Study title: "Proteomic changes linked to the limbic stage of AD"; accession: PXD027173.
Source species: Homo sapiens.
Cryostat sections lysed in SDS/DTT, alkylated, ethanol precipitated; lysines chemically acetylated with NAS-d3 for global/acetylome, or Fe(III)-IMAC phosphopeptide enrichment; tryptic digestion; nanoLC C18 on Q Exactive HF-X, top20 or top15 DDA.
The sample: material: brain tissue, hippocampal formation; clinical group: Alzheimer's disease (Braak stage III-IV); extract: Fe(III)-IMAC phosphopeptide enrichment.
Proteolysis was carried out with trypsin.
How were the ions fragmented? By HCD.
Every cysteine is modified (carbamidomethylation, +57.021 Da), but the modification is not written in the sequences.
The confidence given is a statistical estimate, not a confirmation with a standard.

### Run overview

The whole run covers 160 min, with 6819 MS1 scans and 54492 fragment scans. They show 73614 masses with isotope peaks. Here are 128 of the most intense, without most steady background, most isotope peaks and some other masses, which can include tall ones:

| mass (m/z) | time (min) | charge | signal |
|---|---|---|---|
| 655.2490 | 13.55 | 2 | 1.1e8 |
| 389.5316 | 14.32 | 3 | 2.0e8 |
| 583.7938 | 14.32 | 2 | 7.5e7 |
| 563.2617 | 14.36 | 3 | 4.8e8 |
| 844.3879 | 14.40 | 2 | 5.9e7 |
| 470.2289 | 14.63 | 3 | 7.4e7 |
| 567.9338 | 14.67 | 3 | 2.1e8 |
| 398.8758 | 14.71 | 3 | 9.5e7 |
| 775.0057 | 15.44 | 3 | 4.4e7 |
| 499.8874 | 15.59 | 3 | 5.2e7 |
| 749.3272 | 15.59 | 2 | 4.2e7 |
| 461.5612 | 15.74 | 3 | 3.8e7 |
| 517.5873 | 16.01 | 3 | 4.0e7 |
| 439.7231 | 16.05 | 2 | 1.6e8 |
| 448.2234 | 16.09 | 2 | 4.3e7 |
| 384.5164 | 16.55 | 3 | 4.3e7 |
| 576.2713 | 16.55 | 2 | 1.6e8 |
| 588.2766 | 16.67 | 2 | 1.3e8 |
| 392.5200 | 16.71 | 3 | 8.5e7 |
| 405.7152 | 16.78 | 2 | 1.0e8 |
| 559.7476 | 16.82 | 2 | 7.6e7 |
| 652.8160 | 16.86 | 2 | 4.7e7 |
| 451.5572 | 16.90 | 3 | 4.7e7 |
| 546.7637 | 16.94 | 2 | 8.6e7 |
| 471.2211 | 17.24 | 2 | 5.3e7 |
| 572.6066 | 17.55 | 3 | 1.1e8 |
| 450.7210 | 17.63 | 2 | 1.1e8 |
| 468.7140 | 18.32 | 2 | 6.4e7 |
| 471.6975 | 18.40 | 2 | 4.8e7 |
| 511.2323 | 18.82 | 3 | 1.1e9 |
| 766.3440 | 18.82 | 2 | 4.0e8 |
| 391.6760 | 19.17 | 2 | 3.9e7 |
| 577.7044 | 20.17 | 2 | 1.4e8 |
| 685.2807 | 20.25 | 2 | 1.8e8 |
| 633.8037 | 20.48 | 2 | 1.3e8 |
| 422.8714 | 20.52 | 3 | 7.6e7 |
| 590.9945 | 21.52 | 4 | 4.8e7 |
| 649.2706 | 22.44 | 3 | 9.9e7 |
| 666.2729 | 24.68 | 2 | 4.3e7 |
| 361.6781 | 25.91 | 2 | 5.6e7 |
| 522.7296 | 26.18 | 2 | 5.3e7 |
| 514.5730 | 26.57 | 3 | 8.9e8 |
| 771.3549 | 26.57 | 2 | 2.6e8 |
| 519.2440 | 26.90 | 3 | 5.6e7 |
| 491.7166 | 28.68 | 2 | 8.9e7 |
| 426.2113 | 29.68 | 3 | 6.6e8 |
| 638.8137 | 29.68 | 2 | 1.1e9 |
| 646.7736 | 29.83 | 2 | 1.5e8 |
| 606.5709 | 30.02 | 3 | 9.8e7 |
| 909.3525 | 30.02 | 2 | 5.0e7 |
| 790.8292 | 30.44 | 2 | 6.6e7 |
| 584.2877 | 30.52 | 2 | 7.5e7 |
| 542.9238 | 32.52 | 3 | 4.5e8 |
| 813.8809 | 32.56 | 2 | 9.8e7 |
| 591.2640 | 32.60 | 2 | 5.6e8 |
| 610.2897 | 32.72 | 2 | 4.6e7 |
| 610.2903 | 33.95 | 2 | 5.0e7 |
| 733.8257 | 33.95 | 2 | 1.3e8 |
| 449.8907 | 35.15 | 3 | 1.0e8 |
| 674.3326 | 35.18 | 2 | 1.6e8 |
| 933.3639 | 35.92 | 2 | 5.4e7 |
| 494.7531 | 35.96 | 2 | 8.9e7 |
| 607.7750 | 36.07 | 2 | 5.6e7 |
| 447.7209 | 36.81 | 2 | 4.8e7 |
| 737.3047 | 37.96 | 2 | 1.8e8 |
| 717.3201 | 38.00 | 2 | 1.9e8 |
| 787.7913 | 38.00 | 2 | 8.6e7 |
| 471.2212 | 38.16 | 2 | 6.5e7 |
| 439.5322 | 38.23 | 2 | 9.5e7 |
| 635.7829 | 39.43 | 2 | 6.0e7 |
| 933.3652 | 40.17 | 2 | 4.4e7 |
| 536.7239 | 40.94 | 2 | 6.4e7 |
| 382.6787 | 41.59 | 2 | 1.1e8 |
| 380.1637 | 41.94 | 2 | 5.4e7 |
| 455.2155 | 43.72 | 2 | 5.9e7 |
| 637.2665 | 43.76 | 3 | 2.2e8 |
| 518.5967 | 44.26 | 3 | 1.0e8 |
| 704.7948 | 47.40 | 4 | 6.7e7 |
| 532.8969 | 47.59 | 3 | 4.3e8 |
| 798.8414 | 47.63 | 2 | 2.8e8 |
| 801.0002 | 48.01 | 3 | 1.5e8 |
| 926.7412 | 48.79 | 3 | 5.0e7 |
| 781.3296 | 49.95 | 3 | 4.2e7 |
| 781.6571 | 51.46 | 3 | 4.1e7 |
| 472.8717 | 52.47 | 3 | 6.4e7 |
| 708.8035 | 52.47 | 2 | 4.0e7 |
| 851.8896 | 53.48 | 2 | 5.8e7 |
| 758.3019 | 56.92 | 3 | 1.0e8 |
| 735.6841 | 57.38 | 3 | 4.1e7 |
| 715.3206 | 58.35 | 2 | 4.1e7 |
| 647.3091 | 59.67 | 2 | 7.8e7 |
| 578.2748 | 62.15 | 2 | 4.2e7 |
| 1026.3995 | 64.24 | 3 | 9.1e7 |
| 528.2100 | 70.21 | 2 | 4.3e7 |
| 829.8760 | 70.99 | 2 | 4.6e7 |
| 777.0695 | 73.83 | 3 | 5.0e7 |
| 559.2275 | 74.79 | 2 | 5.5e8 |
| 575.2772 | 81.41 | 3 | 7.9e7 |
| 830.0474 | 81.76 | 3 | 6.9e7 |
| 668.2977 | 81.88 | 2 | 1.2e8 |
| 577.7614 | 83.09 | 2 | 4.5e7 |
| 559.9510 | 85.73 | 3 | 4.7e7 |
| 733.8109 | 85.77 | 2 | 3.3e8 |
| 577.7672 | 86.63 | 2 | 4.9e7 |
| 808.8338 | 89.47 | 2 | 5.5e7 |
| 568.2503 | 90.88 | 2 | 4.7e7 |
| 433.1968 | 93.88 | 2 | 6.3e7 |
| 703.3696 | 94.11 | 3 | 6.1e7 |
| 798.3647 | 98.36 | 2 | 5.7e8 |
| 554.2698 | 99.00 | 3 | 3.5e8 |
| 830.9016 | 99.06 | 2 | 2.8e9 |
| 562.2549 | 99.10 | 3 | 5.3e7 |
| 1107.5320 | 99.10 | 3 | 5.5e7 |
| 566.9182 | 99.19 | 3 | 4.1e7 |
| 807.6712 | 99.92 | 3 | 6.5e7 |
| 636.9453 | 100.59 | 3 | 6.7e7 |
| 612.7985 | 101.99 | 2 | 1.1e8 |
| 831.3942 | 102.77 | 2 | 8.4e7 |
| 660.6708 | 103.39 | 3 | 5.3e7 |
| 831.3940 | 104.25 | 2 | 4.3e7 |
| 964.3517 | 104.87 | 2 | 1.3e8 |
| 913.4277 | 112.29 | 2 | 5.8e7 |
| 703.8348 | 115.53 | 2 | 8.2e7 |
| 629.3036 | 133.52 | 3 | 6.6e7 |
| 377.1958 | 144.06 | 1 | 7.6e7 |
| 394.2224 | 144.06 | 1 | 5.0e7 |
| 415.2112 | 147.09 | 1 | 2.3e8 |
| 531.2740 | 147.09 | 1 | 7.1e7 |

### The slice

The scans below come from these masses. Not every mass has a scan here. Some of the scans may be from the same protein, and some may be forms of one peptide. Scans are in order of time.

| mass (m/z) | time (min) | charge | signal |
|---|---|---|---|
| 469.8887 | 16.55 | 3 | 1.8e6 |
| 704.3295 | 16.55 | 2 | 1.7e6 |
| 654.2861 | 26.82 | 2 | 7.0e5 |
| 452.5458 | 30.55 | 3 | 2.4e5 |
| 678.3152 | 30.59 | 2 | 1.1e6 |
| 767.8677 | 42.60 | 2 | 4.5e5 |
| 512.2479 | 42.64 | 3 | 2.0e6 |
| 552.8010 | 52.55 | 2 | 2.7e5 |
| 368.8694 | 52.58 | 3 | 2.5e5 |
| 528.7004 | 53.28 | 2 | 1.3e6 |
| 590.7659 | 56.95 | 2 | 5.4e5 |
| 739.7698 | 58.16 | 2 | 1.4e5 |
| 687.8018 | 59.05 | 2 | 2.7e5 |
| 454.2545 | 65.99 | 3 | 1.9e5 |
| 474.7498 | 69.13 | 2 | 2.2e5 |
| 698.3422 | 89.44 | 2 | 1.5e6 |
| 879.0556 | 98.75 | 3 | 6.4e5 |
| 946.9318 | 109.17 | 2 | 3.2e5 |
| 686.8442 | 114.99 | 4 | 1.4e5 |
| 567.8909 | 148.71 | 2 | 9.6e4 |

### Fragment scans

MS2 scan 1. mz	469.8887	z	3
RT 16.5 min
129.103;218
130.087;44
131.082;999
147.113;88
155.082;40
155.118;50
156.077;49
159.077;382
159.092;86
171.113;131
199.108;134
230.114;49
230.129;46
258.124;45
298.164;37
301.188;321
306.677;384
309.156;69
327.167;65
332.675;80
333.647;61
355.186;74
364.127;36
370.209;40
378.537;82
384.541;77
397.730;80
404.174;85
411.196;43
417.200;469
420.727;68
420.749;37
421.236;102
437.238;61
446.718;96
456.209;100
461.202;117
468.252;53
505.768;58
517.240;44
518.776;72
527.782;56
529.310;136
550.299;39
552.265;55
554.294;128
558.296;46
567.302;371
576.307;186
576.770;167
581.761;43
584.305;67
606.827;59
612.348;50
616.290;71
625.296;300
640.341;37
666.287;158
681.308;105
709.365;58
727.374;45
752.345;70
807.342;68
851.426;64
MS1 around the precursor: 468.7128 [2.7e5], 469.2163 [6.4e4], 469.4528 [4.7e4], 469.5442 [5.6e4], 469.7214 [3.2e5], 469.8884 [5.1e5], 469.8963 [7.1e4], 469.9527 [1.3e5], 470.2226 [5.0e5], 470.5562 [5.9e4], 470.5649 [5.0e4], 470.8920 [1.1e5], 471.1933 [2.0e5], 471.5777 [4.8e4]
Sequence: SAPTQEKPTS(ph)PGK (prob. 0.90); or SAPTQEKPT(ph)SPGK (prob. 0.05)
Peak assignments under the best match: y1-H2O (129.103), y1-NH3 (130.087), a2 (131.082), y1 (147.113), b2 (159.077), y3 (301.188), int. PTQ-H2O (309.156), int. PTQ (327.167), y6(2+) (333.647), y4-H3PO4 (370.209), y11(3+) (417.200), int. PTQE (456.209), y9-H2O(2+) (517.240), y10-H3PO4(2+) (527.782), y11-H3PO4(2+) (576.307), y10(2+) (576.770), int. PTQEK (584.305), y11-H2O(2+) (616.290), y11(2+) (625.296), y6 (666.287)

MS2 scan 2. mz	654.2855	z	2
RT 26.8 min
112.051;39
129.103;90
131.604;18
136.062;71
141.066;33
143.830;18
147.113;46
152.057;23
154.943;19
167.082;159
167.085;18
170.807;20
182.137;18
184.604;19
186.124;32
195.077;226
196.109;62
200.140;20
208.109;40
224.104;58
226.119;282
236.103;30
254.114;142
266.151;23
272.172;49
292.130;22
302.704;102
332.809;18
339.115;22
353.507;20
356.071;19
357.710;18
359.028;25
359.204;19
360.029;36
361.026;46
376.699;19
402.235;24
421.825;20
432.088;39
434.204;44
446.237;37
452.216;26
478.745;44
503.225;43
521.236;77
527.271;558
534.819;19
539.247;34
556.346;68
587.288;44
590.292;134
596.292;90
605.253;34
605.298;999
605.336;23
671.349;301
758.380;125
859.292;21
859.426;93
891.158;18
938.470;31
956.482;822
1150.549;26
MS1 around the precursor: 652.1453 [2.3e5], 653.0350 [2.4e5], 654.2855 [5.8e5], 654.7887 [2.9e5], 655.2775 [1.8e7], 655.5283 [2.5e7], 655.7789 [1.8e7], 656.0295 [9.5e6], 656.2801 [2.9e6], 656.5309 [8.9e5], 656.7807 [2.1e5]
Sequence: SS(ph)PPTSPQSSPR (prob. 0.70); or S(ph)SPPTSPQSSPR (prob. 0.25)
Peak assignments under the best match: int. PQ (226.119), b3-H3PO4 (254.114), y2 (272.172), y3 (359.204), y4 (446.237), b5-H3PO4 (452.216), y9(2+) (478.745), y10(2+) (527.271), b6-H3PO4 (539.247), precursor-H3PO4(2+) (605.298), y6 (671.349), y7 (758.380), y8 (859.426), y9-H2O (938.470), y9 (956.482)

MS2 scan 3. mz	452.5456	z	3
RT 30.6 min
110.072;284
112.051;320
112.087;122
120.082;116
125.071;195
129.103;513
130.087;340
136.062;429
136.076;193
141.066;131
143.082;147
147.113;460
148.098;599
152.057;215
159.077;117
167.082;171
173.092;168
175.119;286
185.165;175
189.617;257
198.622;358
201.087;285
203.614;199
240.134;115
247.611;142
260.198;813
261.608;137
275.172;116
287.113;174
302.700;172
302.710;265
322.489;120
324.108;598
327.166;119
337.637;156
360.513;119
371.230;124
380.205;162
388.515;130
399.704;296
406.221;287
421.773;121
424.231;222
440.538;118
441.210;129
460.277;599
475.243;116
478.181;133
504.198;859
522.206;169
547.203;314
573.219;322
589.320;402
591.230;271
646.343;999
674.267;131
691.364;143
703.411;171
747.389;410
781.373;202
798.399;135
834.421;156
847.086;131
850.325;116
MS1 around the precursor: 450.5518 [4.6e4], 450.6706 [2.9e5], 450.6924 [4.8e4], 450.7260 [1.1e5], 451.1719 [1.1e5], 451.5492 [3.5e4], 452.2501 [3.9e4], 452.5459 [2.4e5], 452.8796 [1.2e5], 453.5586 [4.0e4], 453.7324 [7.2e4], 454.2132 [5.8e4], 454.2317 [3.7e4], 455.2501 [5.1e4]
Sequence: RS(ph)PTSTGEAELK (prob. 0.99)
Peak assignments: imm(R-NH3) (112.087), y1-H2O (129.103), y1-NH3 (130.087), y1 (147.113), y2 (260.198), b4(2+) (261.608), b2 (324.108), y3-H2O (371.230), b4-H3PO4 (424.231), y4 (460.277), b4-H2O (504.198), b4 (522.206), y5 (589.320), b5-H2O (591.230), y6 (646.343), y7 (747.389), y8 (834.421)

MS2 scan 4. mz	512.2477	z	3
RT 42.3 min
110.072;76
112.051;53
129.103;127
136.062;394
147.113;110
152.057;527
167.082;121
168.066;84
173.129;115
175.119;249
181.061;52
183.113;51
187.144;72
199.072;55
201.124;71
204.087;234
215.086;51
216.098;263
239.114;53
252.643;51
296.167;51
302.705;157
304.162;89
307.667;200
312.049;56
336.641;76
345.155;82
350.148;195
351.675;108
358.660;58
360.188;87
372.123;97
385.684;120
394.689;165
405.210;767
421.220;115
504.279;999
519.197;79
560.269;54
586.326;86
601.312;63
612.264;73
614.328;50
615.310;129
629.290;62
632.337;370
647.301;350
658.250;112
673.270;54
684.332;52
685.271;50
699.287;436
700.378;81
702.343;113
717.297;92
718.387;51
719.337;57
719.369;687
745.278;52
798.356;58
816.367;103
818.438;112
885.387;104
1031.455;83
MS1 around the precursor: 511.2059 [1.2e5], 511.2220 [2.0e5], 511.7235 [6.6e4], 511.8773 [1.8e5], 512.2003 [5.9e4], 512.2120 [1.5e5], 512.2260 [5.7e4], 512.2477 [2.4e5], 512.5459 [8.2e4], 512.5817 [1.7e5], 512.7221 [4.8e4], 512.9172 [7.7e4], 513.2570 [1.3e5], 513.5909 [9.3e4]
Sequence: ITHS(ph)PTVSQVTER (prob. 0.85); or IT(ph)HSPTVSQVTER (prob. 0.10)
Peak assignments under the best match: imm(H) (110.072), int. TV-CO (173.129), y1 (175.119), int. TV-H2O (183.113), a2 (187.144), int. TV (201.124), int. SQ (216.098), int. TH (239.114), y4(2+) (252.643), y2 (304.162), y5-H2O(2+) (307.667), b6-H2O(2+) (350.148), y6-NH3(2+) (351.675), y6(2+) (360.188), y3 (405.210), b4-H3PO4 (421.220), y4 (504.279), b4 (519.197), y5-H2O (614.328), y5-NH3 (615.310), y5 (632.337), b6-H2O (699.287), y6-NH3 (702.343), b6 (717.297), b7-H3PO4 (718.387), y6 (719.369), b7-H2O (798.356), b7 (816.367), y7 (818.438), b8-H2O (885.387), b9 (1031.455)

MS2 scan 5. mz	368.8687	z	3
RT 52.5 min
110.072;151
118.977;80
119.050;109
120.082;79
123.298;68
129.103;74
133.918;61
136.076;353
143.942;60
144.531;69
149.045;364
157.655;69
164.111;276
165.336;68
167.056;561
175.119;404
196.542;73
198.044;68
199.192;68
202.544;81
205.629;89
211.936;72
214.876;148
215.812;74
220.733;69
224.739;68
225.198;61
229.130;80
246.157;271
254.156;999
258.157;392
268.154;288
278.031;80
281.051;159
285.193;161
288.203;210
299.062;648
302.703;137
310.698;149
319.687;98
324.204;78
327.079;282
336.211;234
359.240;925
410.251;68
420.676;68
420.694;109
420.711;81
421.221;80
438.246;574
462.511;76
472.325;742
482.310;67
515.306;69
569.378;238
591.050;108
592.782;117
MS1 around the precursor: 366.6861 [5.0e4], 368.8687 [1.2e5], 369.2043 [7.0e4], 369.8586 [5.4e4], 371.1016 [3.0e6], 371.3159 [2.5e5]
Sequence: RTPT(ph)PLALR (prob. 0.95); or RT(ph)PTPLALR (prob. 0.05)
Peak assignments under the best match: y1 (175.119), b2 (258.157), b5-H3PO4(2+) (268.154), y5(2+) (285.193), y2 (288.203), precursor-H3PO4(3+) (336.211), y3 (359.240), b4-H3PO4 (438.246), y4 (472.325), y5 (569.378)

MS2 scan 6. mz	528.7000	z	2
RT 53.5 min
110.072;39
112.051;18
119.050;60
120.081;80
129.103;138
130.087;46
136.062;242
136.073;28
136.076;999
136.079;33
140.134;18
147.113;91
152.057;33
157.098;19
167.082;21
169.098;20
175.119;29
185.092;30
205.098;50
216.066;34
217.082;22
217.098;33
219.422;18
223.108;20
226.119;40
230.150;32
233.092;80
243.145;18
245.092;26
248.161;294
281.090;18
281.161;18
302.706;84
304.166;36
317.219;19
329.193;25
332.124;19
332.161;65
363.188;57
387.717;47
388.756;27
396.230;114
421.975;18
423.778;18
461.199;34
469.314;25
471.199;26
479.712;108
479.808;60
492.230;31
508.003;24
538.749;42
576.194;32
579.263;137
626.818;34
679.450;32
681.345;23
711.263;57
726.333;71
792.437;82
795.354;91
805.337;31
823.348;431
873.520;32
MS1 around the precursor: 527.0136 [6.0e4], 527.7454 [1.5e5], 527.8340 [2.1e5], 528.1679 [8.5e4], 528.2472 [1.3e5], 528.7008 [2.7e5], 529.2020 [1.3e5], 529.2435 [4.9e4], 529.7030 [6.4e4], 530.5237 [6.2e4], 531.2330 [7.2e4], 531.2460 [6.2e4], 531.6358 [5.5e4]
Sequence: YS(ph)FSEDTK (prob. 0.99)
Peak assignments: imm(F) (120.081), y1-H2O (129.103), y1-NH3 (130.087), imm(Y) (136.076), y1 (147.113), int. SE (217.082), y2-H2O (230.150), b2-H3PO4 (233.092), y2 (248.161), y3 (363.188), precursor-H3PO4(2+) (479.712), y4 (492.230), y5 (579.263), b6-H3PO4 (711.263), y6 (726.333), y7-H3PO4 (795.354)

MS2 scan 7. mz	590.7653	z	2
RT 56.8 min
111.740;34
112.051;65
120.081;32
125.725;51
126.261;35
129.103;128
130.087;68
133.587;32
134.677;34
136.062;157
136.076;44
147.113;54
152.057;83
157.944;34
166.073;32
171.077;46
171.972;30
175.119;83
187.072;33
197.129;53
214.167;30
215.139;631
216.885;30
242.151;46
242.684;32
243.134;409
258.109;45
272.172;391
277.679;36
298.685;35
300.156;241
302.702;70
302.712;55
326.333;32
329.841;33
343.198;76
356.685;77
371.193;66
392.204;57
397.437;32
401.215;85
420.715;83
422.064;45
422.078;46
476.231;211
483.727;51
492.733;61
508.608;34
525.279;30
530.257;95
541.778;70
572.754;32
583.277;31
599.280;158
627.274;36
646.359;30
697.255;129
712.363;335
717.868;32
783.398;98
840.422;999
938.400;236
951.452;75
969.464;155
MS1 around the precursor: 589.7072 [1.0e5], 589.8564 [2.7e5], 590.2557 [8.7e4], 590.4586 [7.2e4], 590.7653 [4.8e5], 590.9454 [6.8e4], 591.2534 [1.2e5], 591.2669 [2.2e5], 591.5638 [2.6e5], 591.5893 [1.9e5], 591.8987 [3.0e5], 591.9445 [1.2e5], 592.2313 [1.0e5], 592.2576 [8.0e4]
Sequence: LEGALS(ph)EEPR (prob. 0.99)
Peak assignments: y1 (175.119), int. EG (187.072), a2 (215.139), int. GAL (242.151), b2 (243.134), int. EGA (258.109), y2 (272.172), b3 (300.156), a4 (343.198), y6-H3PO4(2+) (356.685), b4 (371.193), y7-H3PO4(2+) (392.204), y3 (401.215), y8-H3PO4(2+) (420.715), y4 (530.257), precursor-H3PO4(2+) (541.778), y5-H3PO4 (599.280), y5 (697.255), y6-H3PO4 (712.363), y7-H3PO4 (783.398), y8-H3PO4 (840.422), y8 (938.400), y9-H3PO4 (969.464)

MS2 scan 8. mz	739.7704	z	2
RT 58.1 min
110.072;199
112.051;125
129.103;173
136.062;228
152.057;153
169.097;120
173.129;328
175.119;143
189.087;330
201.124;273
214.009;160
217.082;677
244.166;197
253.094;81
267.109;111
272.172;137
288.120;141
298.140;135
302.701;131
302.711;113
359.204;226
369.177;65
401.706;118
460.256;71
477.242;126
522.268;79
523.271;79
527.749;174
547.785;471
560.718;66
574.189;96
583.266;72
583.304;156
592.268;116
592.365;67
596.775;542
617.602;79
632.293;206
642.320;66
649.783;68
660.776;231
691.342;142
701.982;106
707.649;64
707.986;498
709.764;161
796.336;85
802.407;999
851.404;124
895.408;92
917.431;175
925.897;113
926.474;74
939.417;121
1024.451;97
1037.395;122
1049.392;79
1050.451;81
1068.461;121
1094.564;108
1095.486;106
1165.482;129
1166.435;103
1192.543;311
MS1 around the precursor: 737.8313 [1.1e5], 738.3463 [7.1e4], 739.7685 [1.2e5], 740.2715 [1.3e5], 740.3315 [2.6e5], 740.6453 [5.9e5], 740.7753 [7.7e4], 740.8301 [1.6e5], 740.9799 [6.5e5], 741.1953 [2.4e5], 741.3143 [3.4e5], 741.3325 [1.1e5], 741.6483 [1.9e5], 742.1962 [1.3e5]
Sequence: SEDDDS(ph)DLYSPR (prob. 0.90)
Peak assignments: y1 (175.119), a2 (189.087), b2 (217.082), y2 (272.172), y3 (359.204), y4 (522.268)

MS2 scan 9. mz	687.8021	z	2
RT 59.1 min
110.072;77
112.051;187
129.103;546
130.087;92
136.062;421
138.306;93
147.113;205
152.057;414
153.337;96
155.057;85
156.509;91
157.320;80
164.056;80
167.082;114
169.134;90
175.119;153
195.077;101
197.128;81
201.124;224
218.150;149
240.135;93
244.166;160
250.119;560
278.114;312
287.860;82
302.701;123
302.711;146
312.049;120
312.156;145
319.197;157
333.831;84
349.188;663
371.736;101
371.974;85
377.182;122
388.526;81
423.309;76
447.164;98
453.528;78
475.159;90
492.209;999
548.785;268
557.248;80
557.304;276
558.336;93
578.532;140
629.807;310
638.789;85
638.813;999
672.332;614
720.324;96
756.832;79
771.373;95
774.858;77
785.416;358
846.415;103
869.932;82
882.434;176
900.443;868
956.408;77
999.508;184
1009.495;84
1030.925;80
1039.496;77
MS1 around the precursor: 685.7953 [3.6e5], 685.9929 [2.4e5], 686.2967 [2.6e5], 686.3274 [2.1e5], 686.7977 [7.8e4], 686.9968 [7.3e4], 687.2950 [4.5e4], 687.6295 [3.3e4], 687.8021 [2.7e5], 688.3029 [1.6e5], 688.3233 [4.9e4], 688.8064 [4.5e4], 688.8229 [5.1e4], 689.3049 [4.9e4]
Sequence: (pyro)-QS(ph)PVDIDTHTAK (prob. 0.99)
Peak assignments: imm(H) (110.072), y1-H2O (129.103), y1-NH3 (130.087), y1 (147.113), int. PV-CO (169.134), int. PV (197.128), y2-NH3 (201.124), y2 (218.150), b3-H3PO4 (278.114), int. PVD (312.156), y3 (319.197), b4-H3PO4 (377.182), a4 (447.164), b4 (475.159), b5-H3PO4 (492.209), y10(2+) (548.785), y5 (557.304), precursor-H3PO4(2+) (638.813), y6 (672.332), b7-H3PO4 (720.324), y7 (785.416), y8-H2O (882.434), y8 (900.443), y9 (999.508)

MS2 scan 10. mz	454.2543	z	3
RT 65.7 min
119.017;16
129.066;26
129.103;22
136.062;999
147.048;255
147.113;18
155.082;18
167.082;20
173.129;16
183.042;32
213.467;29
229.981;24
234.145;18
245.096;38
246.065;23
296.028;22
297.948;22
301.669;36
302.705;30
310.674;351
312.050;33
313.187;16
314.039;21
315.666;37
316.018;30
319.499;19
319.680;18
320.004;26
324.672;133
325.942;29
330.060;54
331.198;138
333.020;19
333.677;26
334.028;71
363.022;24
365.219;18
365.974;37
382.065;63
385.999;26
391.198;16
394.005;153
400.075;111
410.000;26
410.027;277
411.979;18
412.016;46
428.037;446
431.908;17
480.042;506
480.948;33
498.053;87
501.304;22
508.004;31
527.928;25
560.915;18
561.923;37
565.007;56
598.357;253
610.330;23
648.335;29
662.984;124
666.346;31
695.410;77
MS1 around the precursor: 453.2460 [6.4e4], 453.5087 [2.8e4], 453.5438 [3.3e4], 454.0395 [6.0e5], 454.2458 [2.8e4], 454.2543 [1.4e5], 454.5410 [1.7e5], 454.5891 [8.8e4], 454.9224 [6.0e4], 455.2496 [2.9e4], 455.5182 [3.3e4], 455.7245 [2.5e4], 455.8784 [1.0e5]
Sequence: QVYKEDLPQLK (prob. 0.85); or another sequence or form (prob. 0.15)
Peak assignments: y1-H2O (129.103), y1 (147.113), b5-H2O(2+) (315.666), b5(2+) (324.672), b3 (391.198), b5 (648.335), y6-H2O (695.410)

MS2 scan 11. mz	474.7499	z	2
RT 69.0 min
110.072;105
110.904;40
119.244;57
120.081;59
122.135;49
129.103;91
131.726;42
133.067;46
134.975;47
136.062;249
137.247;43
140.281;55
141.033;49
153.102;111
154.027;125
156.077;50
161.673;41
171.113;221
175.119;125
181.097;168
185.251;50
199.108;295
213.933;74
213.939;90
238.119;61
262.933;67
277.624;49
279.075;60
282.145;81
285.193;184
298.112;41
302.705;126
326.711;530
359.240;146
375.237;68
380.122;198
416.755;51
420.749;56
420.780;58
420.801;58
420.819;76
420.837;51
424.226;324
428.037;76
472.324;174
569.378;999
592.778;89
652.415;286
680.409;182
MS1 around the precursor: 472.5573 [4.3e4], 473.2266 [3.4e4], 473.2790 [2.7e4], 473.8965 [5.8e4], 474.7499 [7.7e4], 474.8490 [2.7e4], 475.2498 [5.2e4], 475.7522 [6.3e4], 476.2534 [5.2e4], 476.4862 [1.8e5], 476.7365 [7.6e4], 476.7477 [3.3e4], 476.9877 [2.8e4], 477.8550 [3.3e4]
Compared with scan 5, this peptide measures about 156.10 Da lighter. Recurring here: scan 5's y1, y3, y4, y5 and y5(2+).
Sequence: TPT(ph)PLALR (prob. 0.99)
Peak assignments: a2 (171.113), y1 (175.119), b2-H2O (181.097), b2 (199.108), int. PT(ph) (279.075), b3-H3PO4 (282.145), y5(2+) (285.193), y6-H3PO4(2+) (326.711), y3 (359.240), y7-H3PO4(2+) (375.237), b3 (380.122), y7(2+) (424.226), y4 (472.324), y5 (569.378), y6-H3PO4 (652.415)

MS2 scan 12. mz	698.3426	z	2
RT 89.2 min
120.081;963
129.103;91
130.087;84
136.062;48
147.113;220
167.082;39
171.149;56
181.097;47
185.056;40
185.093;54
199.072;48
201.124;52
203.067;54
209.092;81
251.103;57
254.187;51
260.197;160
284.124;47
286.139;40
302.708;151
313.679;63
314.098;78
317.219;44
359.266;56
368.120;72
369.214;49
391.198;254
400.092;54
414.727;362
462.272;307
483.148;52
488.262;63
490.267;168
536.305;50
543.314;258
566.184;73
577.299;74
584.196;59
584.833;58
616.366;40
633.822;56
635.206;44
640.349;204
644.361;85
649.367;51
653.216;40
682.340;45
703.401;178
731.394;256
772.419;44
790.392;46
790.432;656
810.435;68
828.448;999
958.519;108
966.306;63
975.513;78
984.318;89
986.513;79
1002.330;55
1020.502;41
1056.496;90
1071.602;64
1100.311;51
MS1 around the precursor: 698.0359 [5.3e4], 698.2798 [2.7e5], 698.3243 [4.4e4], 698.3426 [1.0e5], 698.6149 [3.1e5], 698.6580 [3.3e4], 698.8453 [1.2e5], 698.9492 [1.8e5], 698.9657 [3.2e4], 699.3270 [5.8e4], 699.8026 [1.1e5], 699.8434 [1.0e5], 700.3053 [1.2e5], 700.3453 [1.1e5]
Sequence: EPIS(ph)VSSEQVLK (prob. 0.99)
Peak assignments: y1-H2O (129.103), y1-NH3 (130.087), y1 (147.113), b2-H2O (209.092), y2 (260.197), y3 (359.266), y10-H3PO4(2+) (536.305), y11-H3PO4(2+) (584.833), y5 (616.366), y11(2+) (633.822), b7-H3PO4 (682.340), y6 (703.401), y7-H2O (772.419), y7 (790.432), y9-H3PO4 (958.519), y9 (1056.496), y10-H3PO4 (1071.602)

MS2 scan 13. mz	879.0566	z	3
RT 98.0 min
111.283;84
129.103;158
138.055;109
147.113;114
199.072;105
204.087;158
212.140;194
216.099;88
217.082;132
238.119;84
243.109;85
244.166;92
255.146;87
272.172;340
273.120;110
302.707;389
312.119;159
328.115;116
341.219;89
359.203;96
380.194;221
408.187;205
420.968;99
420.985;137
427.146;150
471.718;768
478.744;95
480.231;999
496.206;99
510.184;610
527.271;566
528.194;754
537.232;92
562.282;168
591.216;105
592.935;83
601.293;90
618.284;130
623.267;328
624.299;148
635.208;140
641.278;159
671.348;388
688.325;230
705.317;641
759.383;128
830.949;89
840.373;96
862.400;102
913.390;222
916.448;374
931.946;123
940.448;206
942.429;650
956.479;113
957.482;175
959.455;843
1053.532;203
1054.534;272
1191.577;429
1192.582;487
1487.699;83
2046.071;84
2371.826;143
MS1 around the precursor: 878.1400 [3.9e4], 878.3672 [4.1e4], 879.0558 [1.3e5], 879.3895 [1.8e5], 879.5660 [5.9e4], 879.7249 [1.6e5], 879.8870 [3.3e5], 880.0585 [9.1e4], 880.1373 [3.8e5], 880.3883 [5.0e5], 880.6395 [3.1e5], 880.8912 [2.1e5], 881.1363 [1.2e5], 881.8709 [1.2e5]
Sequence: (pyro)-QAEDTISNASSQLSS(ph)PPTSPQSSPR (prob. 0.45); or (pyro)-QAEDTISNASSQLS(ph)SPPTSPQSSPR (prob. 0.25); or (pyro)-QAEDTISNASS(ph)QLSSPPTSPQSSPR (prob. 0.10); or (pyro)-QAEDTISNAS(ph)SQLSSPPTSPQSSPR (prob. 0.05)
Peak assignments under the best match: y2-NH3 (255.146), y2 (272.172), int. SNA (273.120), b3 (312.119), y3 (359.203), b4 (427.146), y9(2+) (478.744), b5-H2O (510.184), y10(2+) (527.271), b5 (528.194), b6-H2O (623.267), b6 (641.278), y6 (671.348), b9 (913.390), y9 (956.479), y10 (1053.532)

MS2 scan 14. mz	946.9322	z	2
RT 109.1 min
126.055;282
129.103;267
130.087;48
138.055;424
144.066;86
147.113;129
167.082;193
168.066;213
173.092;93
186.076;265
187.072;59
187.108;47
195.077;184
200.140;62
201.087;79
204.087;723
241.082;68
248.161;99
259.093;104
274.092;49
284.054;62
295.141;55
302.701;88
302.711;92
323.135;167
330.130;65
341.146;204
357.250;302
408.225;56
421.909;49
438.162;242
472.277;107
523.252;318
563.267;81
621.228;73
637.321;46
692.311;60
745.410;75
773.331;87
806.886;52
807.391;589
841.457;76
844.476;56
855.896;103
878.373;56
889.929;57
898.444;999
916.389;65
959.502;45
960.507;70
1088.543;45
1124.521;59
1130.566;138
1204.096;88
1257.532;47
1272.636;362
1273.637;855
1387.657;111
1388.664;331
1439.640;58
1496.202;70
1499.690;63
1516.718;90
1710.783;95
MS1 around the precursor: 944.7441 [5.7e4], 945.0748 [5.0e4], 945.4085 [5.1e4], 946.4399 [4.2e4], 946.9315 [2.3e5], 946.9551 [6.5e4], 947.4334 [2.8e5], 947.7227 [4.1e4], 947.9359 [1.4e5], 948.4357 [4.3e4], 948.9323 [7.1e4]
Sequence: LS(ph)PQDPSEDVSSVDPLK (prob. 0.99)
Peak assignments: y1-H2O (129.103), y1-NH3 (130.087), y1 (147.113), y3 (357.250), b4-H3PO4 (408.225), y4 (472.277), b5-H3PO4 (523.252), b5 (621.228), y7 (745.410), y15(2+) (806.886), y8 (844.476), y9 (959.502), y10 (1088.543), y12 (1272.636), y13 (1387.657)

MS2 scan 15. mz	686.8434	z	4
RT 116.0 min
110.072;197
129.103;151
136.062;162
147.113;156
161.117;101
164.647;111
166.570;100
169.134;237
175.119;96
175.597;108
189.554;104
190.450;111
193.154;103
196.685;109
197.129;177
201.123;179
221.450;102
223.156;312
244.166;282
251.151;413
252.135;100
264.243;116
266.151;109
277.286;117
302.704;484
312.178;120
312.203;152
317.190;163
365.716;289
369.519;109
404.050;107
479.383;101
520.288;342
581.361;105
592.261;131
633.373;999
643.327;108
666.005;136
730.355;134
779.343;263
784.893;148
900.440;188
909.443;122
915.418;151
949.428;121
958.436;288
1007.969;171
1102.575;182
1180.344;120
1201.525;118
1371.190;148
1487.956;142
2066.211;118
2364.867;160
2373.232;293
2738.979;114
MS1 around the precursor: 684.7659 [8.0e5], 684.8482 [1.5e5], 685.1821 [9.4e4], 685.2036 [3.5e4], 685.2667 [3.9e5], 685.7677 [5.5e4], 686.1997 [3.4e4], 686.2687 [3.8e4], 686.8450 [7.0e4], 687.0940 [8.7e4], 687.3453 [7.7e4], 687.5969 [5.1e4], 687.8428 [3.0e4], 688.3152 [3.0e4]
Sequence: HIPTALPVSGTLSSS(ph)NPDLLQSHHR (prob. 0.75); or HIPTALPVSGTLS(ph)SSNPDLLQSHHR (prob. 0.05); or HIPTALPVSGTLSS(ph)SNPDLLQSHHR (prob. 0.05); or another sequence or form (prob. 0.15)
Peak assignments under the best match: imm(H) (110.072), int. PV-CO (169.134), y1 (175.119), int. PV (197.129), int. LS (201.123), a2 (223.156), b2 (251.151), y2 (312.178), b6(2+) (317.190), b7(2+) (365.716), b5 (520.288), b6 (633.373), y11-H3PO4(2+) (643.327), y13-H3PO4(2+) (730.355), y13(2+) (779.343), y17-H3PO4(2+) (909.443), y17-H2O(2+) (949.428), y17(2+) (958.436), y18(2+) (1007.969), y9 (1102.575)

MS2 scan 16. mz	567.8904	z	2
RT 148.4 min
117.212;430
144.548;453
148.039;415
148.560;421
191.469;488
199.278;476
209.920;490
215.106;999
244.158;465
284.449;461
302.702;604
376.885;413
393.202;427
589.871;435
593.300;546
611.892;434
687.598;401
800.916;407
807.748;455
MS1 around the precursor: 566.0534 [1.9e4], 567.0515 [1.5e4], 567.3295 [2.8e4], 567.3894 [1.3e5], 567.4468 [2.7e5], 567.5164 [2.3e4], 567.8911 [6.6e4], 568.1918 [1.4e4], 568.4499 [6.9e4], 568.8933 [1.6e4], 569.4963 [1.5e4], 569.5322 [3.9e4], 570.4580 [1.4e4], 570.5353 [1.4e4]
Sequence: none found

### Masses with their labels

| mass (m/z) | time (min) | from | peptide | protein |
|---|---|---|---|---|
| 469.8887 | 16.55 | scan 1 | SAPTQEKPTS(ph)PGK (site uncertain) | SORBS1 |
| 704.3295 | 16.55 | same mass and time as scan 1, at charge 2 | SAPTQEKPTS(ph)PGK (site uncertain) | SORBS1 |
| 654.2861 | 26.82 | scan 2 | SS(ph)PPTSPQSSPR (site uncertain) | RAPGEF2 |
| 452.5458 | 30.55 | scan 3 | RS(ph)PTSTGEAELK | MARK4 |
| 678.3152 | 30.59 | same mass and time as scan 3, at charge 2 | RS(ph)PTSTGEAELK | MARK4 |
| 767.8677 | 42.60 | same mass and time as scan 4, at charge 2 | ITHS(ph)PTVSQVTER (site uncertain) | ANK1 |
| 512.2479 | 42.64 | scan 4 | ITHS(ph)PTVSQVTER (site uncertain) | ANK1 |
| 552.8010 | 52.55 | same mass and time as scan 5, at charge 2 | RTPT(ph)PLALR (site uncertain) | ANK1 |
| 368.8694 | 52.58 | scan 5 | RTPT(ph)PLALR (site uncertain) | ANK1 |
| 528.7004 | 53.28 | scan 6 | YS(ph)FSEDTK | SORBS1 |
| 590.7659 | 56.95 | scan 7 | LEGALS(ph)EEPR | ANK1 |
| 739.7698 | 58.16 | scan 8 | SEDDDS(ph)DLYSPR | SORBS1 |
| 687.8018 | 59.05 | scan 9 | (pyro)-QS(ph)PVDIDTHTAK | CA2 |
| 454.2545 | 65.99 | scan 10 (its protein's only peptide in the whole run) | QVYKEDLPQLK | EML5 (or a close relative) (rests on one peptide) |
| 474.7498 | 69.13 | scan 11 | TPT(ph)PLALR | ANK1 |
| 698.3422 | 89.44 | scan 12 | EPIS(ph)VSSEQVLK | CA2 |
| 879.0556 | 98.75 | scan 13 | (pyro)-QAEDTISNASSQLSS(ph)PPTSPQSSPR (site uncertain) | RAPGEF2 |
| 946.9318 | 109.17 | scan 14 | LS(ph)PQDPSEDVSSVDPLK | HS1BP3 |
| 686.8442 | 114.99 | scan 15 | HIPTALPVSGTLSSS(ph)NPDLLQSHHR (site uncertain) | RAPGEF2 |
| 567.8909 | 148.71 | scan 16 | unknown | - |

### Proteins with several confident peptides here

- Scans 1, 6 and 8: 3 peptides of Sorbin and SH3 domain-containing protein 1 (SORBS1, Q9BX66). These scans cover residues 341-353 and 452-471 of its 1292 residues.
- Scans 2, 13 and 15: 3 peptides of Rap guanine nucleotide exchange factor 2 (RAPGEF2, Q9Y4G8). These scans cover residues 571-595 and 1102-1126 of its 1499 residues.
- Scans 4, 5, 7 and 11: 4 peptides of Ankyrin-1 (ANK1, P16157). These scans cover residues 1377-1385, 1602-1611 and 1683-1695 of its 1881 residues.
- Scans 9 and 12: 2 peptides of Carbonic anhydrase 2 (CA2, P00918). These scans cover residues 28-39 and 213-224 of its 260 residues.